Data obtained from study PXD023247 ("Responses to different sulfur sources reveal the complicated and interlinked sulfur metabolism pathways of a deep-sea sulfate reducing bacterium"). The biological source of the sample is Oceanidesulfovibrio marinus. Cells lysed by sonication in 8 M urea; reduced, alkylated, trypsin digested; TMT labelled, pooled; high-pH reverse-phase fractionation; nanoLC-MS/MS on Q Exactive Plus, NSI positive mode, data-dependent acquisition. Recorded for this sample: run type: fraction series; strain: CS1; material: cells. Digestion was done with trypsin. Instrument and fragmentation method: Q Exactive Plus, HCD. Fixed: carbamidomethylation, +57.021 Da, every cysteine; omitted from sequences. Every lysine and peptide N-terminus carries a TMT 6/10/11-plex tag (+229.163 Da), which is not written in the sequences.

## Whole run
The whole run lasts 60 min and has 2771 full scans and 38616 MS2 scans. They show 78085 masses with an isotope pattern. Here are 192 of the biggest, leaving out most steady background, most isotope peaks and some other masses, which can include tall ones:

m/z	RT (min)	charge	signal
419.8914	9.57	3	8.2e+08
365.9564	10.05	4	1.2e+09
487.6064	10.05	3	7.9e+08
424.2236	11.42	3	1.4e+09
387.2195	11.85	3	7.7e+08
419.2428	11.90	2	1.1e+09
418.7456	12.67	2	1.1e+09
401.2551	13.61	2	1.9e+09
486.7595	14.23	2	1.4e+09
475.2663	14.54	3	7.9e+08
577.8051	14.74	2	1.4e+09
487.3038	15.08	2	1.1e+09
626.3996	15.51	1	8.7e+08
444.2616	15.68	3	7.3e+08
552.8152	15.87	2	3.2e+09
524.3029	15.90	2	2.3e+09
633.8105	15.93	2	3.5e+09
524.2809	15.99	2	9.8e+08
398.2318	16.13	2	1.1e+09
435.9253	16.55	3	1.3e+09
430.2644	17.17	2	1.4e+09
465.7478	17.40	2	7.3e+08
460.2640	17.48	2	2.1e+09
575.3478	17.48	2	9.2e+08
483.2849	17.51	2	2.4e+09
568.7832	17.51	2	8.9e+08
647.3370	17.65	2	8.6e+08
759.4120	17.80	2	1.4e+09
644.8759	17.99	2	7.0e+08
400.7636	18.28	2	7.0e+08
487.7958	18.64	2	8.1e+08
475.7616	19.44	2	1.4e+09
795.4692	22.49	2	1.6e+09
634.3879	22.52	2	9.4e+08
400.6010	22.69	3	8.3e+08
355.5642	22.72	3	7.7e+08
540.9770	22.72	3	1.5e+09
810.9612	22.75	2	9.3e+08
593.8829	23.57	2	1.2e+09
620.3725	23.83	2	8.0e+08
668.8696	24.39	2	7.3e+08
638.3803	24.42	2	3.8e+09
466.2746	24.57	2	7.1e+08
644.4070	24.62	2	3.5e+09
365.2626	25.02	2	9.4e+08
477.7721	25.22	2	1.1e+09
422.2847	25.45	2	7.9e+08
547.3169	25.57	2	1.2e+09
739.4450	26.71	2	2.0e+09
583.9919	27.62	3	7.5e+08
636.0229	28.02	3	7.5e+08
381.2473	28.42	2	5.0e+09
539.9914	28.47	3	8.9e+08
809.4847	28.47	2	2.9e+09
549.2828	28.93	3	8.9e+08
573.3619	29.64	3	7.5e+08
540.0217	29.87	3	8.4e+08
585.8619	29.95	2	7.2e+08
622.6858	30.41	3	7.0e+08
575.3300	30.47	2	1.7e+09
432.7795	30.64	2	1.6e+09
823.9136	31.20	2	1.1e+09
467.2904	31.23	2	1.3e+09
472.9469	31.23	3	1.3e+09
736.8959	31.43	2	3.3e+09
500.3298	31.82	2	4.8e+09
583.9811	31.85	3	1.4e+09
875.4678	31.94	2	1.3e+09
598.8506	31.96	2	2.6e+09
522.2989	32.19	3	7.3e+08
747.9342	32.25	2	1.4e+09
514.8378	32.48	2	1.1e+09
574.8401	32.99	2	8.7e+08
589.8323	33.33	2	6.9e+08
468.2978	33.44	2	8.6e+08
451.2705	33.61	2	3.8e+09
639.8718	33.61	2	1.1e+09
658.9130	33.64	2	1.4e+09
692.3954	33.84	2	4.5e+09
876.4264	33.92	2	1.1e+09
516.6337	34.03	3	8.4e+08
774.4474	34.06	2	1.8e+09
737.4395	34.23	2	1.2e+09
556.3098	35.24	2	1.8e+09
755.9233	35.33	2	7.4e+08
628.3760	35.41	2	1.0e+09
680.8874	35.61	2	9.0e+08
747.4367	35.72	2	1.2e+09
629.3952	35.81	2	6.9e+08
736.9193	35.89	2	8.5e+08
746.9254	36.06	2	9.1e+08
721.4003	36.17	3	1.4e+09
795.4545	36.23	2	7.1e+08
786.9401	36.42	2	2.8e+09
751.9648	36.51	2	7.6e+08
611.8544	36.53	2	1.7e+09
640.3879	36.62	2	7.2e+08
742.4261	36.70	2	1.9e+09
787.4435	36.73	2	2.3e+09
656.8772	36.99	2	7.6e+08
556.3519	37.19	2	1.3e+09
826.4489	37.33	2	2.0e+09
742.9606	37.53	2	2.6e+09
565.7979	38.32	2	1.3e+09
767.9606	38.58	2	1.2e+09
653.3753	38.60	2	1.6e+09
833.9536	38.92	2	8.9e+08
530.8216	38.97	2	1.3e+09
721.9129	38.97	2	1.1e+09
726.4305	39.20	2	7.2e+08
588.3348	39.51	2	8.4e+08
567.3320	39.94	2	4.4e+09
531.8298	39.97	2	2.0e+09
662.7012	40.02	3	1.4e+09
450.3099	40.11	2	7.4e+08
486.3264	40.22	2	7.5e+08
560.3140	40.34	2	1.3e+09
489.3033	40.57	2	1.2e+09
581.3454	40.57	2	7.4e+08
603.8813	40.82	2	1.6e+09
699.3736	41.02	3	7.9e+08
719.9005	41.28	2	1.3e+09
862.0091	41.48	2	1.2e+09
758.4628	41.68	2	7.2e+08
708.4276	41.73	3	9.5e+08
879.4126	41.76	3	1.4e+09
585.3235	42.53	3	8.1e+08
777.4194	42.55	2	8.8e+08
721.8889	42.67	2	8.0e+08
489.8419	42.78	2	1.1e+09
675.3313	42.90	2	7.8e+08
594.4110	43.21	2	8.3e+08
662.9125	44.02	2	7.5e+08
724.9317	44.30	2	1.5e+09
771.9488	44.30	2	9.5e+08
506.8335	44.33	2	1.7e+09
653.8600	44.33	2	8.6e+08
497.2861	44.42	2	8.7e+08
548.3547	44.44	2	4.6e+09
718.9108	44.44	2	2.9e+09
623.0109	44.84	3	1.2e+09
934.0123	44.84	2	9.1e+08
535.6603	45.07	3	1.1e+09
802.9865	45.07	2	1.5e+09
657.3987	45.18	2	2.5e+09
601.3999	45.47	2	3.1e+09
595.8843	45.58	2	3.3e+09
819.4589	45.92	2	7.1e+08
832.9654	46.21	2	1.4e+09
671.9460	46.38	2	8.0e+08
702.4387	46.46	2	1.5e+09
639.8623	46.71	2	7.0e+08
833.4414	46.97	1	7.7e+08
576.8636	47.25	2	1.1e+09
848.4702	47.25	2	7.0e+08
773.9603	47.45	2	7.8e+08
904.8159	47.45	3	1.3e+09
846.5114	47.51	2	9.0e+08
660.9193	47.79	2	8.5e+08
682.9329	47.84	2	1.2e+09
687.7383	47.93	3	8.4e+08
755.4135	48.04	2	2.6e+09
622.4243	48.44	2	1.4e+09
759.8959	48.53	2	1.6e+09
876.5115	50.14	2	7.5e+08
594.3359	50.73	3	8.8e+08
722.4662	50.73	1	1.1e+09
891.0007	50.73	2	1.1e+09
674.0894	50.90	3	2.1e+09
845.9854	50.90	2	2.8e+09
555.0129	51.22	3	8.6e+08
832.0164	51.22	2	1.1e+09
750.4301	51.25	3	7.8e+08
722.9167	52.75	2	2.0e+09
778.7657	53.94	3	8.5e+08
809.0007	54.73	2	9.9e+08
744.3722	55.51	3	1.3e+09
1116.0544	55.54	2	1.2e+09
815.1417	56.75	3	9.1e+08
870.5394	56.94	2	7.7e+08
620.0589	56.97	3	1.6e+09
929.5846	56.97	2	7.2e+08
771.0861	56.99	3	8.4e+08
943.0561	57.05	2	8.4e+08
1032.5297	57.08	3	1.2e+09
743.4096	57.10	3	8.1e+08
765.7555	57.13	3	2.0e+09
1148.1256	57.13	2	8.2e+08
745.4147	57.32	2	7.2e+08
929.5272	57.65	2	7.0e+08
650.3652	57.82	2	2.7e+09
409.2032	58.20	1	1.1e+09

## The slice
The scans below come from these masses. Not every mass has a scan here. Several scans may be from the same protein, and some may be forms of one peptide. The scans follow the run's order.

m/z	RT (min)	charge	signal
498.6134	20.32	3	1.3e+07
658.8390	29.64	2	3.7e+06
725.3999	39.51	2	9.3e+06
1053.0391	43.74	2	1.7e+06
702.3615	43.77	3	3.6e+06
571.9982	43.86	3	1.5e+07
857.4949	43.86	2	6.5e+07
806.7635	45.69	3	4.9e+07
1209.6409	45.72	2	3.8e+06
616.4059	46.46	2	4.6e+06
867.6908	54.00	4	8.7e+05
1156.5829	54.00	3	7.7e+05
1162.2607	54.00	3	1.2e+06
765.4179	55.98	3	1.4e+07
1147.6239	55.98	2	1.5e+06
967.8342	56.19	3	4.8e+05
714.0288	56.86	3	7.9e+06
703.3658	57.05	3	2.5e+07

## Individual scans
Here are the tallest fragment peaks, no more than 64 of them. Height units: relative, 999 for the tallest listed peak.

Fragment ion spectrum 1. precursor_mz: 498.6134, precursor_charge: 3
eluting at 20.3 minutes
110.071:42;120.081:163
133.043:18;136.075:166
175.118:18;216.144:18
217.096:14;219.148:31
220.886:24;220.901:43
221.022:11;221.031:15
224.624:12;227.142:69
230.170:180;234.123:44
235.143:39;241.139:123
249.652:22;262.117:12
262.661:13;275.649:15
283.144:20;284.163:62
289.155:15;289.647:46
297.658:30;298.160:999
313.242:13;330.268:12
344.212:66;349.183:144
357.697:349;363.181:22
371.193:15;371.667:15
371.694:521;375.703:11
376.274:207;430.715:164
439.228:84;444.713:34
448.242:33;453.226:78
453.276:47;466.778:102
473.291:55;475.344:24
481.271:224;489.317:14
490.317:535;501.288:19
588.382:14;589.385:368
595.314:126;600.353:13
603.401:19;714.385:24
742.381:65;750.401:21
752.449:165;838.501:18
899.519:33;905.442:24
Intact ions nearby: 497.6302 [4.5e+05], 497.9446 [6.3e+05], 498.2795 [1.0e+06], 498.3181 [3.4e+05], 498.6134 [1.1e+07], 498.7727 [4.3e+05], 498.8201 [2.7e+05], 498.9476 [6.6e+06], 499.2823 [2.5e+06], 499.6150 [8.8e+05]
Fragment annotation:
376.27 y1 +K
490.32 y2 +N
589.39 y3 +V
752.45 y4 +Y
899.52 y5 +F
344.21 b1 +N
481.27 b2 +H
241.14 b2(2+)
595.31 b3 +N
298.16 b3(2+)
742.38 b4 +F
371.69 b4(2+)
905.44 b5 +Y
453.23 b5(2+)
473.29 y2-NH3
289.16 b3-H2O(2+)
289.65 b3-NH3(2+)
363.18 b4-NH3(2+)
444.71 b5-NH3(2+)
453.28 a2
714.39 a4
234.12 int NF-CO
262.12 int NF
110.07 imm. H
120.08 imm. F
136.08 imm. Y
230.17 cleaved tag
Candidates, best first:
  NHNFYVNK (firm)

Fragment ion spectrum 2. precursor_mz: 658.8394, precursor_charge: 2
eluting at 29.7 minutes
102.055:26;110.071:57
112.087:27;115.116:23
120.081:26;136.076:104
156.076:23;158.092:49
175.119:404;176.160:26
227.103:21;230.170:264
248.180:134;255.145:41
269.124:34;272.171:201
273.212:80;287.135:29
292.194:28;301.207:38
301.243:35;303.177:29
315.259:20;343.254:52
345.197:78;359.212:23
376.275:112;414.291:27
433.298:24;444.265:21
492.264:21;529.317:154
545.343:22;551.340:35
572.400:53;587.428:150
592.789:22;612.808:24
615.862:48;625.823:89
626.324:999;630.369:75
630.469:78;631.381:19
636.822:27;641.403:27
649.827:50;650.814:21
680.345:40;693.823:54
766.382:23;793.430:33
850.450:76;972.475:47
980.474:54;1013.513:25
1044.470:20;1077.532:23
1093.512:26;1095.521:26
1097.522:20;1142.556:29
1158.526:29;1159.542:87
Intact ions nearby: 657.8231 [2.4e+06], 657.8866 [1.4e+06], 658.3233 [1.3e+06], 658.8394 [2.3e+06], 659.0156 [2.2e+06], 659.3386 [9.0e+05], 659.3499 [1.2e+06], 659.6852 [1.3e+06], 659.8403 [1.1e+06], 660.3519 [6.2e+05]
Fragment annotation:
175.12 y1 +R
972.48 y8
345.20 b1 +D
492.26 b2 +F
680.35 b4 +ST
793.43 b5 +L
850.45 b6 +G
1013.51 b7 +Y
1142.56 b8 +E
158.09 y1-NH3
287.14 y2-NH3
649.83 precursor-H2O(2+)
102.06 imm. E
112.09 imm. R-NH3
120.08 imm. F
136.08 imm. Y
230.17 cleaved tag
Candidates, best first:
  DFSTLGYER (firm)

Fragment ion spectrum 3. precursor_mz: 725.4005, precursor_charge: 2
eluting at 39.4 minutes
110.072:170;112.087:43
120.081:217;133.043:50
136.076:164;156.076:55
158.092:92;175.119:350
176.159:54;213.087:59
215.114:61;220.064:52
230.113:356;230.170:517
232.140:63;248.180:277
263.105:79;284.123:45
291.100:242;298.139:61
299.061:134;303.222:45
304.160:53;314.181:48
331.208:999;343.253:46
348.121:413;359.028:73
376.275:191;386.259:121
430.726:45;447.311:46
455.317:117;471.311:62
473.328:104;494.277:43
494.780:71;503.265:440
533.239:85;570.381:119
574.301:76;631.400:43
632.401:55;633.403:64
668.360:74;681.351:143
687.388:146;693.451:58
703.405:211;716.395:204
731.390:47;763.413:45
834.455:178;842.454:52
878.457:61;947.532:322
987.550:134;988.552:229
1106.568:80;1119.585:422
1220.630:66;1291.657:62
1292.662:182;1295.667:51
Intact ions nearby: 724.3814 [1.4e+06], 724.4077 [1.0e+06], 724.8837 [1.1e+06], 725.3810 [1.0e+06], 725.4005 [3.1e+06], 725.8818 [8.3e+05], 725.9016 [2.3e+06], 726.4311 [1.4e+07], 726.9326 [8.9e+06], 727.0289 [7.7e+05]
Fragment annotation:
175.12 y1 +R
232.14 y2 +G
331.21 y3 +V
763.41 y7
503.27 b3 +TGD
574.30 b4 +A
687.39 b5 +L
834.46 b6 +F
947.53 b7 +I
1119.59 b9 +GD
158.09 y1-NH3
215.11 y2-NH3
314.18 y3-NH3
303.22 a1
716.40 precursor-H2O(2+)
112.09 imm. R-NH3
120.08 imm. F
230.17 cleaved tag
Candidates, best first:
  TGDALFIGDVGR (firm)

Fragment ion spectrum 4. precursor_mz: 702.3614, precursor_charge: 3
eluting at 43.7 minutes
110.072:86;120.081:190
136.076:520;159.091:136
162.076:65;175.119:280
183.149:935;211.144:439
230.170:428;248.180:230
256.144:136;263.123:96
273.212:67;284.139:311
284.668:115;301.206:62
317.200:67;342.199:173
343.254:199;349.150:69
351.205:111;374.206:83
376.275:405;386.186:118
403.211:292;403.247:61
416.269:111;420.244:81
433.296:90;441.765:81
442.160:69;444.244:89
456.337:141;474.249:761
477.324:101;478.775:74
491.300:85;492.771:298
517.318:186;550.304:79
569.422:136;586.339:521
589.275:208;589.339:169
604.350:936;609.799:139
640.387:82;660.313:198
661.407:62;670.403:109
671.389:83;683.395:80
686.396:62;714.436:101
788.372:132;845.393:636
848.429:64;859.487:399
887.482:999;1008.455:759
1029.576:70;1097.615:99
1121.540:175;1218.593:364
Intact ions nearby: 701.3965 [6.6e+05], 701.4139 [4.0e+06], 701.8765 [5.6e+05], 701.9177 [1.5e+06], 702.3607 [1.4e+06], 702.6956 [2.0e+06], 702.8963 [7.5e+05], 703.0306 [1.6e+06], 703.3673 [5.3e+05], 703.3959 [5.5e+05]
Fragment annotation:
175.12 y1 +R
403.21 y3 +PM
474.25 y4 +A
589.28 y5 +D
660.31 y6 +A
788.37 y7 +Q
845.39 y8 +G
1008.46 y9 +Y
1121.54 y10 +I
1218.59 y11 +P
609.80 y11(2+)
317.20 b1 +S
416.27 b2 +V
517.32 b3 +T
604.35 b4 +S
887.48 b6 +PW
1097.62 b8 +PI
386.19 y3-NH3
586.34 b4-H2O
683.40 b5-H2O
859.49 a6
183.15 int PI-CO
211.14 int PI
256.14 int PW-CO
284.14 int PW
349.15 int YGQ
374.21 int PIY
136.08 imm. Y
159.09 imm. W
230.17 cleaved tag
Candidates, best first:
  SVTSPWPIYGQADAPMR (firm)

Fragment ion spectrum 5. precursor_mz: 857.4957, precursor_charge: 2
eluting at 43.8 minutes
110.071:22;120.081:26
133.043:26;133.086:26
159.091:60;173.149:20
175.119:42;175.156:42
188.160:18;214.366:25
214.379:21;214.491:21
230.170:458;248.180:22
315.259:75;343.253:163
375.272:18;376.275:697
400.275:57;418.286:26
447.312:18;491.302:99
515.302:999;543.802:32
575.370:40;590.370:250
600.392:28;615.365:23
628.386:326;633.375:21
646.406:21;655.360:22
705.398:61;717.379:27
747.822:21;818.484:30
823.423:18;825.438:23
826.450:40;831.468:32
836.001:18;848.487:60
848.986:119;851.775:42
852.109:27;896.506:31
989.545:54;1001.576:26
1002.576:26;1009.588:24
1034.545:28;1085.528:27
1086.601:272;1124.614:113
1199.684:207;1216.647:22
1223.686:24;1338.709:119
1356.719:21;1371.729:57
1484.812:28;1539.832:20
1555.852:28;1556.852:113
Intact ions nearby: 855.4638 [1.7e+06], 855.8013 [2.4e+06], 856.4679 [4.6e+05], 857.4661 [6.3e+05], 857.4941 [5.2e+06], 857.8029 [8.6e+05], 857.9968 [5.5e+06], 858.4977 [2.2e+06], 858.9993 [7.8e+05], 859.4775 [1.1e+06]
Fragment annotation:
376.28 y1 +K
491.30 y2 +D
590.37 y3 +V
705.40 y4 +D
818.48 y5 +L
989.55 y7 +GN
1086.60 y8 +P
543.80 y8(2+)
1199.68 y9 +L
1371.73 y11 +GD
343.25 b1 +L
400.28 b2 +G
515.30 b3 +D
628.39 b4 +L
896.51 b7 +PGN
1009.59 b8 +L
1124.61 b9 +D
1223.69 b10 +V
1338.71 b11 +D
315.26 a1
600.39 a4
848.49 precursor-H2O(2+)
848.99 precursor-NH3(2+)
230.17 cleaved tag
Candidates, best first:
  LGDLPGNLDVDK (firm)

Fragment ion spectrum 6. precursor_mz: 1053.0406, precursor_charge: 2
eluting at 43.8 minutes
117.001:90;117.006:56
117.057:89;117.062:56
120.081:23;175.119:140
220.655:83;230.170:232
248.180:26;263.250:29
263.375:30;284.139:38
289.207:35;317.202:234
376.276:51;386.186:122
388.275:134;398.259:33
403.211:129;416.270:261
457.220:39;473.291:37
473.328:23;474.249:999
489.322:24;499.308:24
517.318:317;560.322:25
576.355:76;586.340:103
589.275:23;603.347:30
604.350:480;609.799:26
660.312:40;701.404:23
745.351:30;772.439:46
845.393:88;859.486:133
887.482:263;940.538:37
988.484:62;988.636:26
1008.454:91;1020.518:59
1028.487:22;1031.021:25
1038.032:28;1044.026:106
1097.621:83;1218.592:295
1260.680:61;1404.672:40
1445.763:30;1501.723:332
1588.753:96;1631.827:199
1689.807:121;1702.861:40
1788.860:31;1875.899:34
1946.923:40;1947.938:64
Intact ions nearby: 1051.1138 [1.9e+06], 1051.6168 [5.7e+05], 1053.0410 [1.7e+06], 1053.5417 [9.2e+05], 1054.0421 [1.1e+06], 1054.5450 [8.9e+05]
The same neutral mass as scan 4, at another charge and at about the same time. The peaks in common include scan 4's y3, y4, y5, y6, y8, y9, y11 and y11(2+).
Fragment annotation:
175.12 y1 +R
403.21 y3 +PM
474.25 y4 +A
589.28 y5 +D
660.31 y6 +A
845.39 y8 +GQ
1008.45 y9 +Y
1218.59 y11 +PI
609.80 y11(2+)
1404.67 y12 +W
1501.72 y13 +P
1588.75 y14 +S
1689.81 y15 +T
1788.86 y16 +V
317.20 b1 +S
416.27 b2 +V
517.32 b3 +T
604.35 b4 +S
701.40 b5 +P
887.48 b6 +W
1097.62 b8 +PI
1260.68 b9 +Y
1445.76 b11 +GQ
1631.83 b13 +AD
1702.86 b14 +A
386.19 y3-NH3
457.22 y4-NH3
398.26 b2-H2O
499.31 b3-H2O
586.34 b4-H2O
289.21 a1
388.28 a2
489.32 a3
576.36 a4
859.49 a6
1044.03 precursor-H2O(2+)
284.14 int PW
230.17 cleaved tag
Candidates, best first:
  SVTSPWPIYGQADAPMR (firm)

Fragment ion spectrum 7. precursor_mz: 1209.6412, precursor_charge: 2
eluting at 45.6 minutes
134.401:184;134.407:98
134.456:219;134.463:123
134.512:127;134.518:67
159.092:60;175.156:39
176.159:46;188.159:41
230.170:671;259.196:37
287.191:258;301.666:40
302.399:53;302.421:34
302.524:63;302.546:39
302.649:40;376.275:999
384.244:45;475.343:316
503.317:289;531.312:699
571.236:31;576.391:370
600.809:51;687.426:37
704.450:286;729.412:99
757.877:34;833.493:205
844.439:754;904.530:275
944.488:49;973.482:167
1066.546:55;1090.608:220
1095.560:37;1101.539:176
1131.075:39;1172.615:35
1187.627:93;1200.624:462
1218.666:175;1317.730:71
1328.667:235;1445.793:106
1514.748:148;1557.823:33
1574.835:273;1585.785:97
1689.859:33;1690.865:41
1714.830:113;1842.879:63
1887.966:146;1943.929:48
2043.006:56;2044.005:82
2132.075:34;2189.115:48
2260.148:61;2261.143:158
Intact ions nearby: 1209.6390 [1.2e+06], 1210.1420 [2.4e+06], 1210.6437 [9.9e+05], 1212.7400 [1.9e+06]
Fragment annotation:
376.28 y1 +K
475.34 y2 +V
576.39 y3 +T
704.45 y4 +Q
833.49 y5 +E
904.53 y6 +A
1090.61 y7 +W
1218.67 y8 +Q
1317.73 y9 +V
1445.79 y10 +Q
1574.84 y11 +E
1689.86 y12 +D
1887.97 y14 +PT
944.49 y14(2+)
2132.08 y16 +PF
1066.55 y16(2+)
287.19 b1 +G
384.24 b2 +P
531.31 b3 +F
729.41 b5 +PT
844.44 b6 +D
973.48 b7 +E
1101.54 b8 +Q
1328.67 b10 +VQ
1514.75 b11 +W
1585.79 b12 +A
1714.83 b13 +E
1842.88 b14 +Q
1943.93 b15 +T
2043.01 b16 +V
687.43 y4-NH3
1557.82 y11-NH3
259.20 a1
503.32 a3
571.24 int PTDEQ
159.09 imm. W
230.17 cleaved tag
1690.87 y12+i
2044.01 b16+i
Candidates, best first:
  GPFPTDEQVQWAEQTVK (firm)

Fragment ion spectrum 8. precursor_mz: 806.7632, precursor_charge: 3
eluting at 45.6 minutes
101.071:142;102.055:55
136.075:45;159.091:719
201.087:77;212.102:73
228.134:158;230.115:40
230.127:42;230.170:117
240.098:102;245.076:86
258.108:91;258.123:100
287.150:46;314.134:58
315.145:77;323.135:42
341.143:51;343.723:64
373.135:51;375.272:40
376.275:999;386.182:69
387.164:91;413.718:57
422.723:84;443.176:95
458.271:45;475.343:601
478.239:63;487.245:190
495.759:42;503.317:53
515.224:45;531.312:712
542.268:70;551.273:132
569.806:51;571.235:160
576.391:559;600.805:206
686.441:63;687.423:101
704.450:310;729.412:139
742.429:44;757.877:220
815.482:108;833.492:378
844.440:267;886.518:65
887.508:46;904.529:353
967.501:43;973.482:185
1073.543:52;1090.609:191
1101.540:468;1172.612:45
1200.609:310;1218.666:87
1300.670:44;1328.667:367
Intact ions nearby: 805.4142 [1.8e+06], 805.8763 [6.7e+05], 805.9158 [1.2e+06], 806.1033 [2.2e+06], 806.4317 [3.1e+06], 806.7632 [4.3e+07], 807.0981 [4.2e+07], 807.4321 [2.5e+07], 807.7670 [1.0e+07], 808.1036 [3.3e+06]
Same neutral mass as scan 7, at another charge and at about the same time. Recurring here: scan 7's y1, y2, y3, y4, y5, y6, y7 and y8.
Fragment annotation:
376.28 y1 +K
475.34 y2 +V
576.39 y3 +T
704.45 y4 +Q
833.49 y5 +E
904.53 y6 +A
1090.61 y7 +W
1218.67 y8 +Q
531.31 b3 +GPF
729.41 b5 +PT
844.44 b6 +D
973.48 b7 +E
1101.54 b8 +Q
1200.61 b9 +V
1328.67 b10 +Q
686.44 y4-H2O
687.42 y4-NH3
343.72 y4-H2O(2+)
815.48 y5-H2O
886.52 y6-H2O
887.51 y6-NH3
503.32 a3
1073.54 a8
1172.61 a9
1300.67 a10
201.09 int AE
212.10 int QT-H2O
228.13 int QV
230.12 int QT
230.13 int WA-CO
240.10 int EQ-H2O
245.08 int DE
258.11 int EQ
258.12 int WA
287.15 int QW-CO
314.13 int PTD
315.15 int QW
373.14 int DEQ
386.18 int QWA
387.16 int WAE
443.18 int PTDE
515.22 int QWAE
542.27 int QVQW
571.24 int PTDEQ
101.07 imm. Q
102.06 imm. E
159.09 imm. W
230.17 cleaved tag
Candidates, best first:
  GPFPTDEQVQWAEQTVK (firm)

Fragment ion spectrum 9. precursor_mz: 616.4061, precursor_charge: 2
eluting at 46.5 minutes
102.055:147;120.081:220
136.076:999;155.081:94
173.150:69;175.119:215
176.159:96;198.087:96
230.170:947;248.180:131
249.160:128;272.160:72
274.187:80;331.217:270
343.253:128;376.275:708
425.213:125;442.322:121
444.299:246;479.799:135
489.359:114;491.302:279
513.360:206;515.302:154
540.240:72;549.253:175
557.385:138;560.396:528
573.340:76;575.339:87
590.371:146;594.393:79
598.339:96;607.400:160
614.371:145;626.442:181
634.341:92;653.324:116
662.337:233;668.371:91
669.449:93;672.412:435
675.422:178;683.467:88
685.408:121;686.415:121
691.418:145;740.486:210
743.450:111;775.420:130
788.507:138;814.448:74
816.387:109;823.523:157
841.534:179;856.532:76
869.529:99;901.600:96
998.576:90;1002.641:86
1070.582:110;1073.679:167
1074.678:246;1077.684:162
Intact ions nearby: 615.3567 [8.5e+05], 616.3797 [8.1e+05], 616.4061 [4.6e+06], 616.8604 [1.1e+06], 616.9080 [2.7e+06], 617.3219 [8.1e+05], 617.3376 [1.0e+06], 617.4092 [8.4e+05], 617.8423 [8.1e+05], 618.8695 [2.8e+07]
Fragment annotation:
376.28 y1 +K
489.36 y2 +L
560.40 y3 +A
675.42 y4 +D
788.51 y5 +L
331.22 b1 +T
444.30 b2 +L
557.39 b3 +L
672.41 b4 +D
743.45 b5 +A
856.53 b6 +L
607.40 precursor-H2O(2+)
230.17 cleaved tag
Candidates, best first:
  TLLDALK (firm)
Likely co-fragmented peptide: DM(+15.99)GLIPGTEIEVIGR (3+, m/z 615.67): y1 175.12, b3 549.25, b4 662.34, y6 686.42, b5 775.42, y10 1070.58

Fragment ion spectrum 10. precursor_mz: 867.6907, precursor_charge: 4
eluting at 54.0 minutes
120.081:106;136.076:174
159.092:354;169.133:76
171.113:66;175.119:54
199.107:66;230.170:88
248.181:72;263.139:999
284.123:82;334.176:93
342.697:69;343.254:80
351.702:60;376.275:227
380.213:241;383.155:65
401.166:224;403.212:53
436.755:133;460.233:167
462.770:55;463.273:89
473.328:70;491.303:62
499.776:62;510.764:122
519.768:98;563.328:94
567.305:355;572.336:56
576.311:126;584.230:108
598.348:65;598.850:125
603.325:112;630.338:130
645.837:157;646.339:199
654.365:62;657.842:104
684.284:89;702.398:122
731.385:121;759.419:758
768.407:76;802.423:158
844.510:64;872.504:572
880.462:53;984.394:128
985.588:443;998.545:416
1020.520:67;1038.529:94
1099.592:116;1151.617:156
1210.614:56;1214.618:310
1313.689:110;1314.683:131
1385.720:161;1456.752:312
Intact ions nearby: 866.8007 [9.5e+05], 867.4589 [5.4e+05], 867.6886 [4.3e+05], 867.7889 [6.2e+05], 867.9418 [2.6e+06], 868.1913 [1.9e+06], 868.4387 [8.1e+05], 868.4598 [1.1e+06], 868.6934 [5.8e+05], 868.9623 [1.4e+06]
Fragment annotation:
175.12 y1 +R
403.21 y3 +PM
460.23 y4 +G
630.34 y6 +GL
731.39 y7 +T
802.42 y8 +A
998.55 y10 +PV
499.78 y10(2+)
1099.59 y11 +T
1214.62 y12 +D
1313.69 y13 +V
603.33 b5
702.40 b6 +V
759.42 b7 +G
872.50 b8 +I
985.59 b9 +L
844.51 a8
171.11 int GI
199.11 int PT
284.12 int DPA
401.17 int PTSD
584.23 int PADAND
159.09 imm. W
230.17 cleaved tag
1314.68 y13+i
Candidates, best first:
  AGGSTVGILPTSDPADANDWVDTPVATGLGPMR (firm)

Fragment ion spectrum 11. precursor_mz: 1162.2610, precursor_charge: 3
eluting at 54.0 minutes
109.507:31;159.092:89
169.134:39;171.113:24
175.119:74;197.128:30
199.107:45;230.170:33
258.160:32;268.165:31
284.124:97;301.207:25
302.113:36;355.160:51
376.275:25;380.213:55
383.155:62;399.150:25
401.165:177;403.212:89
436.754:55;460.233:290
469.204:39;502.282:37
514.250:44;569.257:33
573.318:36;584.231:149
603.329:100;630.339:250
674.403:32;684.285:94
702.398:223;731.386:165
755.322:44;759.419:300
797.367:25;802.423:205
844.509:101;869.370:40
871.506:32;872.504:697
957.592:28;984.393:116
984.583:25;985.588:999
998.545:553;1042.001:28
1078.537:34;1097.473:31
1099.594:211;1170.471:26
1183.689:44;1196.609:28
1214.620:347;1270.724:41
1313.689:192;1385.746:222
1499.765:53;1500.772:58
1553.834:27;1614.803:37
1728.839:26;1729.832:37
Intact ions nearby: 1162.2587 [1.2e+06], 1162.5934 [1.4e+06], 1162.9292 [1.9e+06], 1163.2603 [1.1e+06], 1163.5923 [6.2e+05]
Fragment annotation:
175.12 y1 +R
403.21 y3 +PM
460.23 y4 +G
573.32 y5 +L
630.34 y6 +G
731.39 y7 +T
802.42 y8 +A
998.55 y10 +PV
1099.59 y11 +T
1214.62 y12 +D
1313.69 y13 +V
1499.77 y14 +W
1614.80 y15 +D
1728.84 y16 +N
301.21 b1 +A
502.28 b4 +GGS
603.33 b5 +T
702.40 b6 +V
759.42 b7 +G
872.50 b8 +I
985.59 b9 +L
1183.69 b11 +PT
1270.72 b12 +S
1385.75 b13 +D
1196.61 y12-H2O
674.40 a6
844.51 a8
957.59 a9
169.13 int PV-CO
171.11 int GI
197.13 int PV
199.11 int PT
268.17 int PVA
302.11 int DW
401.17 int PTSD
159.09 imm. W
230.17 cleaved tag
1500.77 y14+i
1729.83 y16+i
Candidates, best first:
  AGGSTVGILPTSDP(+15.99)ADANDWVDTPVATGLGPMR selected as M+1 (fair)
  AGGSTVGILPTSDPADANDW(+15.99)VDTPVATGLGPMR selected as M+1 (speculative)

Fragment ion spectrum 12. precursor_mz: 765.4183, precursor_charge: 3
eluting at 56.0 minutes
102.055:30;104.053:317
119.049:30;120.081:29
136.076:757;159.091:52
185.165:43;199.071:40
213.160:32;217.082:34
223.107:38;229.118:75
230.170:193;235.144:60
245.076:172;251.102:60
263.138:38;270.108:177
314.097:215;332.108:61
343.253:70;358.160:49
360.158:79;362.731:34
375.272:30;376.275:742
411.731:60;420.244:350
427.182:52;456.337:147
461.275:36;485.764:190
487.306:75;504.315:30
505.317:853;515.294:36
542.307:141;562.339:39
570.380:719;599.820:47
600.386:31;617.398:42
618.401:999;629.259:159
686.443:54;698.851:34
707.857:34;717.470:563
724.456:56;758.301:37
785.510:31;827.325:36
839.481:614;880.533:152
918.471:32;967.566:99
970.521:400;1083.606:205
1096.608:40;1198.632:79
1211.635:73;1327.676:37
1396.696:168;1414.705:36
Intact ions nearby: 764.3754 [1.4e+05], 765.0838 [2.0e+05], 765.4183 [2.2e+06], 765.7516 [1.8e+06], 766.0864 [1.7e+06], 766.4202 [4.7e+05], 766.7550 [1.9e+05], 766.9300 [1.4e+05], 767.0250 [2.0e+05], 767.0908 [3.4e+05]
Fragment annotation:
376.28 y1 +K
505.32 y2 +E
618.40 y3 +L
717.47 y4 +V
880.53 y5 +Y
967.57 y6 +S
1096.61 y7 +E
1211.64 y8 +D
343.25 b1 +I
456.34 b2 +L
570.38 b3 +N
724.46 b5 +PG
839.48 b6 +D
970.52 b7 +M
1083.61 b8 +L
1198.63 b9 +D
1327.68 b10 +E
1414.71 b11 +S
487.31 y2-H2O
600.39 y3-H2O
1396.70 b11-H2O
185.17 int VL-CO
199.07 int ES-H2O
213.16 int VL
217.08 int ES
223.11 int SY-CO
229.12 int LD
235.14 int YV-CO
245.08 int DE
251.10 int SY
263.14 int YV
270.11 int PGD
314.10 int DES-H2O
332.11 int DES
358.16 int LDE
360.16 int DML
629.26 int PGDMLD
102.06 imm. E
104.05 imm. M
136.08 imm. Y
230.17 cleaved tag
Candidates, best first:
  ILNPGDMLDESYVLEK (firm)

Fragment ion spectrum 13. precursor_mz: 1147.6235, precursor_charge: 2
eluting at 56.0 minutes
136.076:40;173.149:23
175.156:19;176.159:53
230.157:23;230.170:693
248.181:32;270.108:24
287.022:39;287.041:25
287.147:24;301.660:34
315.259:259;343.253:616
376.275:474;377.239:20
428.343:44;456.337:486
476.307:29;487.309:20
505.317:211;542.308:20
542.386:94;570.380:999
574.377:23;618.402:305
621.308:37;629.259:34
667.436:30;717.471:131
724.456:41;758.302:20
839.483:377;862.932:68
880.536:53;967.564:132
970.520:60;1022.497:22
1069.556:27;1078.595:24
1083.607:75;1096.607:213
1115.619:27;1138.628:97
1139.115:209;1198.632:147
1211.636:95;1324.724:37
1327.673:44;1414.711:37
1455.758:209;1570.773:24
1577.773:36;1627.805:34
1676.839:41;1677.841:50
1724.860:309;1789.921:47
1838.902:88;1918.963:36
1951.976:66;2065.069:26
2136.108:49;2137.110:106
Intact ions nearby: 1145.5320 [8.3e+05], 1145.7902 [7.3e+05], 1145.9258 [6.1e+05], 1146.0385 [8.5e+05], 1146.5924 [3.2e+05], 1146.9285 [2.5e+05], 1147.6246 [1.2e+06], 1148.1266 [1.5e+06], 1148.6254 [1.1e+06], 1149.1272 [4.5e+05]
The same neutral mass as scan 12, in a different charge state and at about the same time. Shared peaks include that scan's y1, y2, y3, y4, y5, y6, y7 and y8.
Fragment annotation:
376.28 y1 +K
505.32 y2 +E
618.40 y3 +L
717.47 y4 +V
880.54 y5 +Y
967.56 y6 +S
1096.61 y7 +E
1211.64 y8 +D
1324.72 y9 +L
1455.76 y10 +M
1570.77 y11 +D
1627.81 y12 +G
1724.86 y13 +P
862.93 y13(2+)
1838.90 y14 +N
1951.98 y15 +L
343.25 b1 +I
456.34 b2 +L
570.38 b3 +N
667.44 b4 +P
724.46 b5 +G
839.48 b6 +D
970.52 b7 +M
1083.61 b8 +L
1198.63 b9 +D
1327.67 b10 +E
1414.71 b11 +S
1577.77 b12 +Y
1676.84 b13 +V
1789.92 b14 +L
1918.96 b15 +E
487.31 y2-H2O
1078.60 y7-H2O
315.26 a1
428.34 a2
542.39 a3
1139.12 precursor-NH3(2+)
270.11 int PGD
629.26 int PGDMLD
136.08 imm. Y
230.17 cleaved tag
1677.84 b13+i
Candidates, best first:
  ILNPGDMLDESYVLEK (firm)

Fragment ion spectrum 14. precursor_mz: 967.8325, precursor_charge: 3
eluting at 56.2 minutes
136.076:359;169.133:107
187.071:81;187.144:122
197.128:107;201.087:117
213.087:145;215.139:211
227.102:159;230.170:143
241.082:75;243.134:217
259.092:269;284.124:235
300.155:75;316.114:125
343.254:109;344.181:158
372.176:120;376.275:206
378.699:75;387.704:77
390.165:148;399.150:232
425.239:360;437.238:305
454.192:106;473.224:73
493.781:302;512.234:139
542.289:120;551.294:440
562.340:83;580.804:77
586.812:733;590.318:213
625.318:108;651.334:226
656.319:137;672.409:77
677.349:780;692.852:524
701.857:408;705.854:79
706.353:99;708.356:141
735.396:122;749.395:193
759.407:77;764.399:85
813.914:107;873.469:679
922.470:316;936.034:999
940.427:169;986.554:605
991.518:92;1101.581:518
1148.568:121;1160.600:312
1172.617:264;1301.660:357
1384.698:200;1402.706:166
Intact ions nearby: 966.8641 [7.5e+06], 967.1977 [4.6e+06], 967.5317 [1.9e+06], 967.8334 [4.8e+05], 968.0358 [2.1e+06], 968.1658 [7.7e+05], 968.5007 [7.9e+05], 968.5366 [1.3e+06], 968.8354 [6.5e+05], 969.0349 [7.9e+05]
Fragment annotation:
376.28 y1 +K
562.34 y3 +AD
764.40 y5 +SD
1160.60 y9
580.80 y9(2+)
759.41 b5
922.47 b6 +Y
1148.57 b8 +PE
136.08 imm. Y
230.17 cleaved tag
Candidates, best first:
  ESLEAYPEYVALFPVAESDADK (good)

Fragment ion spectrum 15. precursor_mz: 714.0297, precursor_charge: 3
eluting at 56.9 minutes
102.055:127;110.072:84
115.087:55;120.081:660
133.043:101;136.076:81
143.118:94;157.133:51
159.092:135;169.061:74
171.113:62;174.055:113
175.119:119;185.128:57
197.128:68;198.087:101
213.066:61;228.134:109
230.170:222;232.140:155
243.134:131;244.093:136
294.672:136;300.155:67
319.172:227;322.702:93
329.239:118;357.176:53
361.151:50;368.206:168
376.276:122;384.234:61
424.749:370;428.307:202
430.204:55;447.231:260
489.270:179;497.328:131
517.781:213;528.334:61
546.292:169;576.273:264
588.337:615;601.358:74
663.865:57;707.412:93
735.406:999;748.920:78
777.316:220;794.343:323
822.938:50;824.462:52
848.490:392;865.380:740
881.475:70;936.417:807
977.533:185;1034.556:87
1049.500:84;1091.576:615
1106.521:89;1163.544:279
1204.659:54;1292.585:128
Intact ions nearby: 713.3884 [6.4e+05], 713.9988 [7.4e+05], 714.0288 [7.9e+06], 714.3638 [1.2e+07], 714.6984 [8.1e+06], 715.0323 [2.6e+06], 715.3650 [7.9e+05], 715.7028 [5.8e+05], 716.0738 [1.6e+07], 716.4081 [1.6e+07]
Fragment annotation:
175.12 y1 +R
232.14 y2 +G
319.17 y3 +S
447.23 y4 +Q
576.27 y5 +E
794.34 y6 +W(+31.99)
865.38 y7 +A
936.42 y8 +A
1049.50 y9 +L
1106.52 y10 +G
1163.54 y11 +G
1292.59 y12 +E
329.24 b1 +V
428.31 b2 +V
588.34 b3 +C
735.41 b4 +F
848.49 b5 +L
977.53 b6 +E
1034.56 b7 +G
1091.58 b8 +G
1204.66 b9 +L
430.20 y4-NH3
777.32 y6-NH3
707.41 a4
143.12 int GL-CO
157.13 int LA-CO
171.11 int GL
185.13 int LA
228.13 int GGL
243.13 int LE
244.09 int EGG
300.16 int LEG
357.18 int LEGG
361.15 int AAW(+31.99)
102.06 imm. E
120.08 imm. F
133.04 imm. C(cam)
159.09 imm. W
230.17 cleaved tag
Candidates, best first:
  VVCFLEGGLAAW(+31.99)EQSGR (good)

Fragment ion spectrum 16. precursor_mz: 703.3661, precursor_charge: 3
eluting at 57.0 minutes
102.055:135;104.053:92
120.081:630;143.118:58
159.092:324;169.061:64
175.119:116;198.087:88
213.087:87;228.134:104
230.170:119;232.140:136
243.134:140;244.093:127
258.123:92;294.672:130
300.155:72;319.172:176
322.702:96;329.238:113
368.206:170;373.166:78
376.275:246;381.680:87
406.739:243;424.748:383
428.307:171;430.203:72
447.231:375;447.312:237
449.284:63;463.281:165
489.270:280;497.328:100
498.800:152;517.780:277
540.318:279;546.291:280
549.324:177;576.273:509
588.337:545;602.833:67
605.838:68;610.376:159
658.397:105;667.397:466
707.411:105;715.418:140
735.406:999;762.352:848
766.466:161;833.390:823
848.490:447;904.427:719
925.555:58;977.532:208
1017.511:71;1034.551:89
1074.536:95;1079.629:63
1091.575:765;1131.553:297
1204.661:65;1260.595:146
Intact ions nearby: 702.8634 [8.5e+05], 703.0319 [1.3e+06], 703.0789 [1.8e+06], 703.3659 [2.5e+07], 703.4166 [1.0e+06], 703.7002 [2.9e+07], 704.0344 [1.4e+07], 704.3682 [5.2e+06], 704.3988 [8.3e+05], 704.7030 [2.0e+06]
Compared with scan 15, the neutral mass is about 31.99 Da lighter. The peaks in common include scan 15's b7, b8, b9, y1, y2, y3, y4 and y5. Moved by the same mass: that scan's y6 to 762.35, y7 to 833.39, y8 to 904.43, y9 to 1017.51, y10 to 1074.54.
Fragment annotation:
175.12 y1 +R
232.14 y2 +G
319.17 y3 +S
447.23 y4 +Q
576.27 y5 +E
762.35 y6 +W
381.68 y6(2+)
833.39 y7 +A
904.43 y8 +A
1017.51 y9 +L
1074.54 y10 +G
1131.55 y11 +G
1260.60 y12 +E
329.24 b1 +V
428.31 b2 +V
588.34 b3 +C
735.41 b4 +F
848.49 b5 +L
977.53 b6 +E
1034.55 b7 +G
1091.58 b8 +G
1204.66 b9 +L
430.20 y4-NH3
373.17 y6-NH3(2+)
707.41 a4
228.13 int GGL
243.13 int LE
244.09 int EGG
258.12 int AW
300.16 int LEG
102.06 imm. E
120.08 imm. F
159.09 imm. W
230.17 cleaved tag
Candidates, best first:
  VVCFLEGGLAAWEQSGR (firm)

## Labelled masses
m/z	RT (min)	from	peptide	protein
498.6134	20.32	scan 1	NHNFYVNK	GNAT family N-acetyltransferase (A0A6P1ZK38)
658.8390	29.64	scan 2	DFSTLGYER	MBL fold metallo-hydrolase (A0ABX6NMV6)
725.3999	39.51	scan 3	TGDALFIGDVGR	MBL fold metallo-hydrolase (A0ABX6NMV6)
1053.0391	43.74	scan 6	SVTSPWPIYGQADAPMR	Vitamin K epoxide reductase family protein (A0ABX6NK79)
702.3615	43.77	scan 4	SVTSPWPIYGQADAPMR	Vitamin K epoxide reductase family protein (A0ABX6NK79)
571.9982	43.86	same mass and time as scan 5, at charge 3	LGDLPGNLDVDK	MBL fold metallo-hydrolase (A0ABX6NMV6)
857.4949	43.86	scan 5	LGDLPGNLDVDK	MBL fold metallo-hydrolase (A0ABX6NMV6)
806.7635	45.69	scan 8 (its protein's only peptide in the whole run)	GPFPTDEQVQWAEQTVK	Uncharacterized protein (A0A6P1ZBG6) (rests on one peptide)
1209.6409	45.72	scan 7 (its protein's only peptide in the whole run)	GPFPTDEQVQWAEQTVK	Uncharacterized protein (A0A6P1ZBG6) (rests on one peptide)
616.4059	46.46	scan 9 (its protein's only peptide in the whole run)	TLLDALK	Tetratricopeptide repeat-containing protein (A0ABX6NBN5) (rests on one peptide)
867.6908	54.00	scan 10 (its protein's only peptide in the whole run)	AGGSTVGILPTSDPADANDWVDTPVATGLGPMR	TIGR00725 family protein (A0ABX6NEU0) (rests on one peptide)
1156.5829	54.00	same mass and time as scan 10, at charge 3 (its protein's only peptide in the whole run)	AGGSTVGILPTSDPADANDWVDTPVATGLGPMR	TIGR00725 family protein (A0ABX6NEU0) (rests on one peptide)
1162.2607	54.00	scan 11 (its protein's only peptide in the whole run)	AGGSTVGILPTSDP(+15.99)ADANDWVDTPVATGLGPMR selected as M+1 (site uncertain)	TIGR00725 family protein (A0ABX6NEU0) (rests on one peptide)
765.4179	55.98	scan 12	ILNPGDMLDESYVLEK	GNAT family N-acetyltransferase (A0A6P1ZK38)
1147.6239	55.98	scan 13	ILNPGDMLDESYVLEK	GNAT family N-acetyltransferase (A0A6P1ZK38)
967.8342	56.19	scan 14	ESLEAYPEYVALFPVAESDADK	Vitamin K epoxide reductase family protein (A0ABX6NK79)
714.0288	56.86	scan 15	VVCFLEGGLAAW(+31.99)EQSGR	MBL fold metallo-hydrolase (A0ABX6NMV6)
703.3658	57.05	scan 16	VVCFLEGGLAAWEQSGR	MBL fold metallo-hydrolase (A0ABX6NMV6)

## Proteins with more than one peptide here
- Scans 1, 12 and 13: 2 peptides of GNAT family N-acetyltransferase (DQK91_09625, A0A6P1ZK38). These scans cover residues 131-138 and 146-161 of its 163 residues.
- Scans 2, 3, 5, 15 and 16: 4 peptides of MBL fold metallo-hydrolase (E8L03_16055, A0ABX6NMV6). These scans cover residues 132-143, 193-201, 333-349 and 396-407 of its 456 residues.
- Scans 4, 6 and 14: 2 peptides of Vitamin K epoxide reductase family protein (E8L03_14735, A0ABX6NK79). These scans cover residues 155-171 and 187-208 of its 359 residues.